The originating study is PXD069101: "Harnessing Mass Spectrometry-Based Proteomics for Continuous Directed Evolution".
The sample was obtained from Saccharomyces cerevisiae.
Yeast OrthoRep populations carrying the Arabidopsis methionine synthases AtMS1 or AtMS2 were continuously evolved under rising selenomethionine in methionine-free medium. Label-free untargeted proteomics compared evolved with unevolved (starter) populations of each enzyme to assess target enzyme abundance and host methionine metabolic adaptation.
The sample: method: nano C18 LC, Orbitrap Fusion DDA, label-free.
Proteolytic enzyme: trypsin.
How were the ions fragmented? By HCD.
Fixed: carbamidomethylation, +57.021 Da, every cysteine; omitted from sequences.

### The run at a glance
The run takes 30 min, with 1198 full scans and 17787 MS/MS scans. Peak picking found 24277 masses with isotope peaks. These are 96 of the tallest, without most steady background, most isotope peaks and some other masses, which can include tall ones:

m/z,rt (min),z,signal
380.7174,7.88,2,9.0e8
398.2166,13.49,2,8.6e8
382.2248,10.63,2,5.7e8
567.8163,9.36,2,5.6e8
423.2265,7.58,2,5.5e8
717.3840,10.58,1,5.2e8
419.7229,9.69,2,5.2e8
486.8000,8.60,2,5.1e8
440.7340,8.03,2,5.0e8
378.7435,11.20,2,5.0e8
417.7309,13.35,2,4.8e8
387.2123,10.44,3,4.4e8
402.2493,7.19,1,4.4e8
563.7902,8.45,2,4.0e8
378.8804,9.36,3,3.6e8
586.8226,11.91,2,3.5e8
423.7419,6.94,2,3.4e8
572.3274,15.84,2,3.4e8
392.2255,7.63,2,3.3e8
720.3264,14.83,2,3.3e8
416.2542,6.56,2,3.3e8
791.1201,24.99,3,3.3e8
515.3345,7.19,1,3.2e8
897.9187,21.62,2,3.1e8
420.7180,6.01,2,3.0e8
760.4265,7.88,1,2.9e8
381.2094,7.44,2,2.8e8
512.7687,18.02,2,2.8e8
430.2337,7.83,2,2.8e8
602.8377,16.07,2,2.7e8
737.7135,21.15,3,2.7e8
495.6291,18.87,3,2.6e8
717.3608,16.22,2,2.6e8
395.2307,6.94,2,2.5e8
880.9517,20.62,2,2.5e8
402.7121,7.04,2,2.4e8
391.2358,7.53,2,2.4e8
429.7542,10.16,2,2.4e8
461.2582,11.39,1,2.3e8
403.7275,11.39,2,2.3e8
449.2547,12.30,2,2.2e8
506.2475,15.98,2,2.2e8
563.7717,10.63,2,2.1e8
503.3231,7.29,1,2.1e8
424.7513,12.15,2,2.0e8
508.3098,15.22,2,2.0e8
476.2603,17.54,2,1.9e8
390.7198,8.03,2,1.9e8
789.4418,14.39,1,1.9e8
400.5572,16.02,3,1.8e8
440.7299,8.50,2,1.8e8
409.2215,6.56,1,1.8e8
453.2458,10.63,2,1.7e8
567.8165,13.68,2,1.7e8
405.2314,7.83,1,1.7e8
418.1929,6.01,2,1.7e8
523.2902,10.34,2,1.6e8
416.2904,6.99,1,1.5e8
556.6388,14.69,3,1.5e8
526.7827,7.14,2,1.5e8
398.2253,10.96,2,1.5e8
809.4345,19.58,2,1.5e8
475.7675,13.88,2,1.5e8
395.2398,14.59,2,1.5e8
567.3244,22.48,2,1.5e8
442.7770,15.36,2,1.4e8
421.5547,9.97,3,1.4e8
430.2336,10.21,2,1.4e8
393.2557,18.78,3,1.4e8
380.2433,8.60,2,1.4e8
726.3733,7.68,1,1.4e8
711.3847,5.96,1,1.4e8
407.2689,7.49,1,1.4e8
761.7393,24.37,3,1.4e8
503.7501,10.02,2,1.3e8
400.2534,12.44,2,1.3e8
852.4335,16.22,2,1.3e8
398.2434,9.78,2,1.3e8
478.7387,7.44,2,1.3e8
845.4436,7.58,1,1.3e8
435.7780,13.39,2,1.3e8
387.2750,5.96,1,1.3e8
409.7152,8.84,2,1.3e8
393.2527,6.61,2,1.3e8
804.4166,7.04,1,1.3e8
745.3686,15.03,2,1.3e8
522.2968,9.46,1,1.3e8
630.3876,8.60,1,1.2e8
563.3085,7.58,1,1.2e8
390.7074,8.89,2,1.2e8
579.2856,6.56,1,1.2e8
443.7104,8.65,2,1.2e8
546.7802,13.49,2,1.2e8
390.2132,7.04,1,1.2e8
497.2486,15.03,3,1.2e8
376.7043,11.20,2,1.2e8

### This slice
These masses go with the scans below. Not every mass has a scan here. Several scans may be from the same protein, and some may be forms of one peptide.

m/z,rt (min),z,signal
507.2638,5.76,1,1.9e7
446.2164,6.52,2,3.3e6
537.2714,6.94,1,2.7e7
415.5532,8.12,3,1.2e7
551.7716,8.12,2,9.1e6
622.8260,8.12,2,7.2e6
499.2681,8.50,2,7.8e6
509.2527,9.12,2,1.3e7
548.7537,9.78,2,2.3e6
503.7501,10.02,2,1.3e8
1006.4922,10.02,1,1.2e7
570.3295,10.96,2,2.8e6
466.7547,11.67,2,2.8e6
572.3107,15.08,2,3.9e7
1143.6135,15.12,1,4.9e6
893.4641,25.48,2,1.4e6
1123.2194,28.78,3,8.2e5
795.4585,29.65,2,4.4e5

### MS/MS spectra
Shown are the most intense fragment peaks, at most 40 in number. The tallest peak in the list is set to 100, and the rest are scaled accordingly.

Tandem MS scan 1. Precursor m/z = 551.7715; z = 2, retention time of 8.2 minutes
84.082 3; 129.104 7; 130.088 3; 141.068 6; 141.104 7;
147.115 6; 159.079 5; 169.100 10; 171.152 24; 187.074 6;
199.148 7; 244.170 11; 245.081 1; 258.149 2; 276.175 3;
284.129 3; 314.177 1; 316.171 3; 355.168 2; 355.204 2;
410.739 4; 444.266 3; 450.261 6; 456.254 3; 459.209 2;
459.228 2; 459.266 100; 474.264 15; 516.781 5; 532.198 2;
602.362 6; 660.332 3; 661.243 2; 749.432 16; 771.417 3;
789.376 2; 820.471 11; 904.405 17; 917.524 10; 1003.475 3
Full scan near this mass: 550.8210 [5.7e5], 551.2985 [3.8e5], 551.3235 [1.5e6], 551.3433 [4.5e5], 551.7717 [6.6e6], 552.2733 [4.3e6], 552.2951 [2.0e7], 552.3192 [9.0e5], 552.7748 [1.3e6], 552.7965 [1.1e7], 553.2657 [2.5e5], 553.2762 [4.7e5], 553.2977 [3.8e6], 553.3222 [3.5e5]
Peak annotations: 147.115 -> y1; 244.170 -> y2; 660.332 -> y6; 789.376 -> y7; 904.405 -> y8; 1003.475 -> y9; 199.148 -> b2; 314.177 -> b3; 129.104 -> y1-H2O; 130.088 -> y1-NH3; 355.204 -> y3-H2O; 171.152 -> a2; 84.082 -> imm. K-NH3
Possible sequences:
* VVDETDAEPK, confident

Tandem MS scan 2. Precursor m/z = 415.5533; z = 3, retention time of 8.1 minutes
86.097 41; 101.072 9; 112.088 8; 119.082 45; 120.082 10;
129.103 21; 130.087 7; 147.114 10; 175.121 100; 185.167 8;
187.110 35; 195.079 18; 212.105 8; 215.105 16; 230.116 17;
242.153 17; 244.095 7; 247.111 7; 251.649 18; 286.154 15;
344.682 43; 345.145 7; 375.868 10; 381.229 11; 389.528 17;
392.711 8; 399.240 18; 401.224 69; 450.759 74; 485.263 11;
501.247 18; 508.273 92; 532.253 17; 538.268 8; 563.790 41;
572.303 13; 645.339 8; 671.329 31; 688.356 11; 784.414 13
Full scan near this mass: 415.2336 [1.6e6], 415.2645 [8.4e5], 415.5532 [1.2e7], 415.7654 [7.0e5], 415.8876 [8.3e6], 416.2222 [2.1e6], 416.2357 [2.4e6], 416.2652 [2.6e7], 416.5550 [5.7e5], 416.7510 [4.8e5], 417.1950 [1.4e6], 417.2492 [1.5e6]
Peak annotations: 175.121 -> y1; 251.649 -> y4 2+; 688.356 -> y6; 344.682 -> y6 2+; 401.224 -> y7 2+; 450.759 -> y8 2+; 508.273 -> y9 2+; 572.303 -> y10 2+; 230.116 -> b2; 345.145 -> b3; 485.263 -> y4-NH3; 671.329 -> y6-NH3; 784.414 -> y7-NH3; 392.711 -> y7-NH3 2+; 563.790 -> y10-NH3 2+; 212.105 -> b2-H2O; 187.110 -> int. DV-CO; 215.105 -> int. DV; 244.095 -> int. QD; 86.097 -> imm. L/I; 101.072 -> imm. Q; 112.088 -> imm. R-NH3
Possible sequences:
* TQDVLGENGRR, confident

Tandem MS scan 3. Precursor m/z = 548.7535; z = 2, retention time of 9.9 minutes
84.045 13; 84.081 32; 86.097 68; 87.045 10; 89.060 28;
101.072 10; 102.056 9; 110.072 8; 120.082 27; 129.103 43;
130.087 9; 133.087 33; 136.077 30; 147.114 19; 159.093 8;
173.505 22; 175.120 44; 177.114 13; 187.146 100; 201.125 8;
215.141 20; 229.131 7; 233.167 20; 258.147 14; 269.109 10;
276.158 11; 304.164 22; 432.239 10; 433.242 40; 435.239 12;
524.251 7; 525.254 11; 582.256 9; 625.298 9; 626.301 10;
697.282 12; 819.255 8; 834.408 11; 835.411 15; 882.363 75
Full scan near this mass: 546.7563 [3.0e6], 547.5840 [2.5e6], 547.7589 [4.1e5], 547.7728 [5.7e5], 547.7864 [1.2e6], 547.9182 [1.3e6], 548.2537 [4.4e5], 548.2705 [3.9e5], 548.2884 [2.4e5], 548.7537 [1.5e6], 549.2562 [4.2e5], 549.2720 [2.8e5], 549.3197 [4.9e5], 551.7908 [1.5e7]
Peak annotations: 175.120 -> y1; 304.164 -> y2; 582.256 -> y4; 697.282 -> y5; 882.363 -> y7; 215.141 -> b2; 187.146 -> a2; 84.045 -> imm. E-H2O; 86.097 -> imm. L/I; 101.072 -> imm. Q; 102.056 -> imm. E; 136.077 -> imm. Y
Possible sequences:
* TLGQDYDER, confident

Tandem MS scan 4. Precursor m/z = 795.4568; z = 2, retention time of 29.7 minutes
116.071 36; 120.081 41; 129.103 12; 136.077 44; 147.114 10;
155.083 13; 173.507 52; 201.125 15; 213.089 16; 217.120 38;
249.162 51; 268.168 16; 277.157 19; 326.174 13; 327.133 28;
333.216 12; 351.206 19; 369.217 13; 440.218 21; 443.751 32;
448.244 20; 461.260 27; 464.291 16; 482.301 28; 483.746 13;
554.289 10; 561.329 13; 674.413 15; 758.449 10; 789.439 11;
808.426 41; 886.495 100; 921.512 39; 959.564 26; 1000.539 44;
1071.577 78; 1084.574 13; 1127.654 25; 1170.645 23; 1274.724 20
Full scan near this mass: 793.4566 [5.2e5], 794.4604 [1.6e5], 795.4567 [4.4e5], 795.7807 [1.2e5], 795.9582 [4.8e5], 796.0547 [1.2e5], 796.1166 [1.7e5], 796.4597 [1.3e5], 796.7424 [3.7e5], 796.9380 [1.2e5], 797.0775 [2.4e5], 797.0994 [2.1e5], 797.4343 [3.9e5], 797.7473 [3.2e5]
Peak annotations: 116.071 -> y1; 217.120 -> y2; 959.564 -> b8; 1127.654 -> b10; 1274.724 -> b11; 120.081 -> imm. F
Possible sequences:
* KLIDLTQFPAFVTP, probable

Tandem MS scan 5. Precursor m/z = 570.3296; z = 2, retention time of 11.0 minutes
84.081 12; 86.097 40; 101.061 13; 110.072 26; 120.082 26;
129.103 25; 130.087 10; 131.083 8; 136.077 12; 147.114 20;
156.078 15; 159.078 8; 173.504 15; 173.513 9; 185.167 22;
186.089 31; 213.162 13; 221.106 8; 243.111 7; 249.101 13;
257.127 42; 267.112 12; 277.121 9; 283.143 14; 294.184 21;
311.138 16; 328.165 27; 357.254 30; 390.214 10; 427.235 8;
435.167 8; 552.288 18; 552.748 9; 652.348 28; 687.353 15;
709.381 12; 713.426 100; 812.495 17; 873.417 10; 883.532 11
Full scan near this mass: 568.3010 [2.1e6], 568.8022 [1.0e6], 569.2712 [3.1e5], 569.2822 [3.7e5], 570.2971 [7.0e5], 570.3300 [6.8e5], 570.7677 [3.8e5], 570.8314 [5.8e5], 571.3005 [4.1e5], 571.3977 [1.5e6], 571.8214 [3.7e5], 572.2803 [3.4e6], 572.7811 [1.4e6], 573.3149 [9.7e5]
Peak annotations: 147.114 -> y1; 357.254 -> y3; 713.426 -> y7; 812.495 -> y8; 883.532 -> y9; 186.089 -> b2; 257.127 -> b3; 328.165 -> b4; 427.235 -> b5; 129.103 -> y1-H2O; 130.087 -> y1-NH3; 311.138 -> b4-NH3; 131.083 -> int. AS-CO; 159.078 -> int. AS; 84.081 -> imm. K-NH3; 86.097 -> imm. L/I
Possible sequences:
* ANAAVPASTPLK, confident

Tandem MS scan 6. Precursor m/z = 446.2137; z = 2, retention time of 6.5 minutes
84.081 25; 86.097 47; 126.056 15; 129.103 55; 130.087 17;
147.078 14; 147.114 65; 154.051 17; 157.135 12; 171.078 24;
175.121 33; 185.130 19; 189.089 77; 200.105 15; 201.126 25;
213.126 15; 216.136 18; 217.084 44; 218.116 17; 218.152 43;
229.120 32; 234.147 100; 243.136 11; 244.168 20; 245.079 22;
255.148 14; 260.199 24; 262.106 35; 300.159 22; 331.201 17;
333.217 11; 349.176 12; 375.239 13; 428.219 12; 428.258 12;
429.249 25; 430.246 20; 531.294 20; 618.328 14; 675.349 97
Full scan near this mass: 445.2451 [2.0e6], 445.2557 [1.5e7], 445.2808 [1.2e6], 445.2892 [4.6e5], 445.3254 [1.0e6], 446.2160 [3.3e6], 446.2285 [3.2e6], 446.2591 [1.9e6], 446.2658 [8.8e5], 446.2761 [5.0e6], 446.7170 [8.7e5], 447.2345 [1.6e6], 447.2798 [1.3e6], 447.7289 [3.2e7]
Peak annotations: 175.121 -> y1; 430.246 -> y4; 531.294 -> y5; 618.328 -> y6; 675.349 -> y7; 217.084 -> b2; 255.148 -> y2-NH3; 189.089 -> a2
Possible sequences:
* SEGSTGTPR, confident

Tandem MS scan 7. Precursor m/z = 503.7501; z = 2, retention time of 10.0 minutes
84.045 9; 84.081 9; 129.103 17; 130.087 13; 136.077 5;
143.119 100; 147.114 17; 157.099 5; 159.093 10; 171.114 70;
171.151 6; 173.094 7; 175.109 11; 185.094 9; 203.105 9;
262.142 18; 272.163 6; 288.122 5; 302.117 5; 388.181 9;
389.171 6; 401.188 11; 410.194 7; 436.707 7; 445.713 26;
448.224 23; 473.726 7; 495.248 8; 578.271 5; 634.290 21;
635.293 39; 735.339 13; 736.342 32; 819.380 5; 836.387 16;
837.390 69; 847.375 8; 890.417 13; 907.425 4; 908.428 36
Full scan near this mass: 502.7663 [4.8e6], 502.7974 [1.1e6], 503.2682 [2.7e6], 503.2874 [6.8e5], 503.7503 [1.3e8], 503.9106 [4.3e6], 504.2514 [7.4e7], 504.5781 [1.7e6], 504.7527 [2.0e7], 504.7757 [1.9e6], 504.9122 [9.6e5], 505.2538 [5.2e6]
Peak annotations: 147.114 -> y1; 262.142 -> y2; 448.224 -> y3; 634.290 -> y5; 735.339 -> y6; 836.387 -> y7; 907.425 -> y8; 171.114 -> b2; 272.163 -> b3; 129.103 -> y1-H2O; 130.087 -> y1-NH3; 143.119 -> a2; 173.094 -> int. AT; 175.109 -> int. TT-CO; 185.094 -> int. TT-H2O; 203.105 -> int. TT; 288.122 -> int. TGE; 302.117 -> int. WD; 389.171 -> int. TTGE; 84.045 -> imm. E-H2O; 84.081 -> imm. K-NH3; 159.093 -> imm. W
Possible sequences:
* VATTGEWDK, confident

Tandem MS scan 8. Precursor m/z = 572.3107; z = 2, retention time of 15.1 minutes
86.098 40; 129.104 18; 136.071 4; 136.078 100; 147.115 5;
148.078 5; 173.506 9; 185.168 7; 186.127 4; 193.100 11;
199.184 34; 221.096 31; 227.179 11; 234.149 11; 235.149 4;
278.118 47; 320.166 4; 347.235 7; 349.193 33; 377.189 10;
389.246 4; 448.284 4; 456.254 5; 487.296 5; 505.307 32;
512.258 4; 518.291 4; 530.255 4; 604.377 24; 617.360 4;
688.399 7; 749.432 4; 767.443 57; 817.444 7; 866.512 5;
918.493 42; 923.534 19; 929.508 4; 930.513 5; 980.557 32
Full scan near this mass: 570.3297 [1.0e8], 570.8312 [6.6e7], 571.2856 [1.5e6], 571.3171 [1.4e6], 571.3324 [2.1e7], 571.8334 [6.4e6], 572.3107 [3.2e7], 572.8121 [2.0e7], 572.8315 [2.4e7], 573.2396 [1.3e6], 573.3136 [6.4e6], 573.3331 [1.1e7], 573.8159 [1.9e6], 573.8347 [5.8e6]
Peak annotations: 147.115 -> y1; 234.149 -> y2; 347.235 -> y3; 448.284 -> y4; 505.307 -> y5; 604.377 -> y6; 767.443 -> y7; 866.512 -> y8; 923.534 -> y9; 980.557 -> y10; 221.096 -> b2; 278.118 -> b3; 377.189 -> b4; 129.104 -> y1-H2O; 487.296 -> y5-H2O; 749.432 -> y7-H2O; 193.100 -> a2; 349.193 -> a4; 320.166 -> int. GVY; 86.098 -> imm. L/I; 136.078 -> imm. Y
Possible sequences:
* YGGVYVGTLSK, confident

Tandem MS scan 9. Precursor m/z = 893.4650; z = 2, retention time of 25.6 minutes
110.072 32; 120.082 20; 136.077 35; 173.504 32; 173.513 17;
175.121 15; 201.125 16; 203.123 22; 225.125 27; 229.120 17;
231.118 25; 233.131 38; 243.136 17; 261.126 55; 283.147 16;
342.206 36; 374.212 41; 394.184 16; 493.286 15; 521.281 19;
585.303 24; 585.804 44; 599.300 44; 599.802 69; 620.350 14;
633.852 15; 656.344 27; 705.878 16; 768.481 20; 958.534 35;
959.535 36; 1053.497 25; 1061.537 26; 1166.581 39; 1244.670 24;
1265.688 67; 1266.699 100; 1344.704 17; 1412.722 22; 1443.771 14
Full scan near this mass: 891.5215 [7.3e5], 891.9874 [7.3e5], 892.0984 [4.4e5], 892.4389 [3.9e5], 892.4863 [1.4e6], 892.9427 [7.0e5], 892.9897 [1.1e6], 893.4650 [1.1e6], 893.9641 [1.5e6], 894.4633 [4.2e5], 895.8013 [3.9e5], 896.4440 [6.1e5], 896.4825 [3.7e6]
Peak annotations: 1053.497 -> y9; 1166.581 -> y10; 1412.722 -> y12; 261.126 -> b2; 374.212 -> b3; 521.281 -> b4; 620.350 -> b5; 233.131 -> a2; 493.286 -> a4; 120.082 -> imm. F; 136.077 -> imm. Y
Possible sequences:
* PYLFVLNNDGYTIEK, probable

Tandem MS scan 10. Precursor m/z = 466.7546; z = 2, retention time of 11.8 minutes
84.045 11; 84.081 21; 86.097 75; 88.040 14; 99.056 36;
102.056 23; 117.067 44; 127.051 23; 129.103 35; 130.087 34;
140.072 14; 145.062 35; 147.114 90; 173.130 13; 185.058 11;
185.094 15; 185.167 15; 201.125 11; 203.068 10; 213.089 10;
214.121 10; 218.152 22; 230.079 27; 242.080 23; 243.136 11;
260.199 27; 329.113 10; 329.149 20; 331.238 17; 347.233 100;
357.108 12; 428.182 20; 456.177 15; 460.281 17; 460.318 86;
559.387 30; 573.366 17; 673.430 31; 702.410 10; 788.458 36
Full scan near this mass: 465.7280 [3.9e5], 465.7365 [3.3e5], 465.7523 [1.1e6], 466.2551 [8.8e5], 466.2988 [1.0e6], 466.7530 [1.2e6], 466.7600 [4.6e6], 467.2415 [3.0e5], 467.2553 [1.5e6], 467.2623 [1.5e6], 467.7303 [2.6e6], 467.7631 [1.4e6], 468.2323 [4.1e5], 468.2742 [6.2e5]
Peak annotations: 147.114 -> y1; 218.152 -> y2; 331.238 -> y3; 460.281 -> y4; 573.366 -> y5; 702.410 -> y6; 129.103 -> y1-H2O; 130.087 -> y1-NH3; 201.125 -> y2-NH3; 213.089 -> b2-H2O; 102.056 -> a1; 84.045 -> imm. E-H2O; 84.081 -> imm. K-NH3; 86.097 -> imm. L/I
Possible sequences:
* ETELELAK, confident

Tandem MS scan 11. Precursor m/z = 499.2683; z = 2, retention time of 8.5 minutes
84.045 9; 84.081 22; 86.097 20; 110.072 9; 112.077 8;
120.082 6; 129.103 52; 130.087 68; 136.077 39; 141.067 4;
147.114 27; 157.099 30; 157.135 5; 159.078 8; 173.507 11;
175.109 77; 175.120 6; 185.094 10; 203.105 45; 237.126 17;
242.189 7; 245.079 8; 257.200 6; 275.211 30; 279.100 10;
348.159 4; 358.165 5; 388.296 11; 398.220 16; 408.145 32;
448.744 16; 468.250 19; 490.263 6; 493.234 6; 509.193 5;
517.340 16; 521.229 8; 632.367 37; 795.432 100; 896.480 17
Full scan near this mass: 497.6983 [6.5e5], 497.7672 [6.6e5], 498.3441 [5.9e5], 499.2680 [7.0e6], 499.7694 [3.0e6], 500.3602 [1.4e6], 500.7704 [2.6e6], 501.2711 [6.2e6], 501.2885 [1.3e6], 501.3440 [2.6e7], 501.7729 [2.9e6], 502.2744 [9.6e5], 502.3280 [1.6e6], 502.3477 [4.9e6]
Peak annotations: 147.114 -> y1; 275.211 -> y2; 388.296 -> y3; 517.340 -> y4; 632.367 -> y5; 795.432 -> y6; 398.220 -> y6 2+; 896.480 -> y7; 448.744 -> y7 2+; 203.105 -> b2; 129.103 -> y1-H2O; 130.087 -> y1-NH3; 257.200 -> y2-H2O; 185.094 -> b2-H2O; 348.159 -> b3-H2O; 175.109 -> a2; 490.263 -> prec-H2O 2+; 242.189 -> int. IK; 245.079 -> int. DE; 279.100 -> int. YD; 358.165 -> int. DEI; 408.145 -> int. YDE; 509.193 -> int. TYDE; 521.229 -> int. YDEI; 84.045 -> imm. E-H2O; 84.081 -> imm. K-NH3; 86.097 -> imm. L/I; 136.077 -> imm. Y
Possible sequences:
* TTYDEIKK, confident

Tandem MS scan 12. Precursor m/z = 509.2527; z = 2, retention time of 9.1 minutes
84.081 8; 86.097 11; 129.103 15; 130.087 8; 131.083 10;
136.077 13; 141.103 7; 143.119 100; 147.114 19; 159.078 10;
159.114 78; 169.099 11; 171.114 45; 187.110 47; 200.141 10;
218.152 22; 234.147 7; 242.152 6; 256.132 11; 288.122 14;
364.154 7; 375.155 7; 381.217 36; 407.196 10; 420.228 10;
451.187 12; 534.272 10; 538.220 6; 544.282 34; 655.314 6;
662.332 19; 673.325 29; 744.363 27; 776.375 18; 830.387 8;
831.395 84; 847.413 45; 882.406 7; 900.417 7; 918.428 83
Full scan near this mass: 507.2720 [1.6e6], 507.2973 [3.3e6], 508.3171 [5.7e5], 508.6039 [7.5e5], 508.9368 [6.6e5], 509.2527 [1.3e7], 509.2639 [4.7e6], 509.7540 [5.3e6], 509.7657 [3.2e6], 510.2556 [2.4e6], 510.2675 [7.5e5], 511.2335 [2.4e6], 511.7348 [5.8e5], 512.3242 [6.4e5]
Peak annotations: 147.114 -> y1; 218.152 -> y2; 381.217 -> y3; 544.282 -> y4; 673.325 -> y5; 744.363 -> y6; 831.395 -> y7; 918.428 -> y8; 187.110 -> b2; 129.103 -> y1-H2O; 130.087 -> y1-NH3; 200.141 -> y2-H2O; 655.314 -> y5-H2O; 407.196 -> y7-H2O 2+; 900.417 -> y8-H2O; 169.099 -> b2-H2O; 256.132 -> b3-H2O; 159.114 -> a2; 131.083 -> int. SA-CO; 159.078 -> int. SA; 288.122 -> int. SAE; 364.154 -> int. AEY; 375.155 -> int. SSAE; 451.187 -> int. SAEY; 84.081 -> imm. K-NH3; 136.077 -> imm. Y
Possible sequences:
* VSSAEYYAK, confident

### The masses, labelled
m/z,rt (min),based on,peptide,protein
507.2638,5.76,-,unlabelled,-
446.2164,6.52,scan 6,SEGSTGTPR,INH1
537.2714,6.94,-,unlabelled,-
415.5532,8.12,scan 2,TQDVLGENGRR,RPS3
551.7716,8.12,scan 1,VVDETDAEPK,BNA1
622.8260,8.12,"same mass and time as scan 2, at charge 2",TQDVLGENGRR,RPS3
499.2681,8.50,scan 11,TTYDEIKK,TDH3 (or a close relative)
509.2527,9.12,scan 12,VSSAEYYAK,RPL16A
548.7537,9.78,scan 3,TLGQDYDER,PHB2
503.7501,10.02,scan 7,VATTGEWDK,PDC1
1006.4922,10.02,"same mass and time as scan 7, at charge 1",VATTGEWDK,PDC1
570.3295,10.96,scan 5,ANAAVPASTPLK,PDC1
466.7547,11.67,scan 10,ETELELAK,YNR021W
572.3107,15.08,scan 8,YGGVYVGTLSK,PDC1 (or a close relative)
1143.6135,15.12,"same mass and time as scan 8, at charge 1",YGGVYVGTLSK,PDC1 (or a close relative)
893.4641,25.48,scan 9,PYLFVLNNDGYTIEK,PDC1 (or a close relative)
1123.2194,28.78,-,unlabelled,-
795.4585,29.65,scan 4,KLIDLTQFPAFVTP,PDC1 (or a close relative)

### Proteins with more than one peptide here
- Scans 4, 5, 7, 8 and 9: 5 peptides of Pyruvate decarboxylase isozyme 1 (PDC1, P06169). These scans cover residues 233-246, 259-269, 355-366, 464-478 and 512-520 of its 563 residues. 3 of the peptides could also come from a close relative.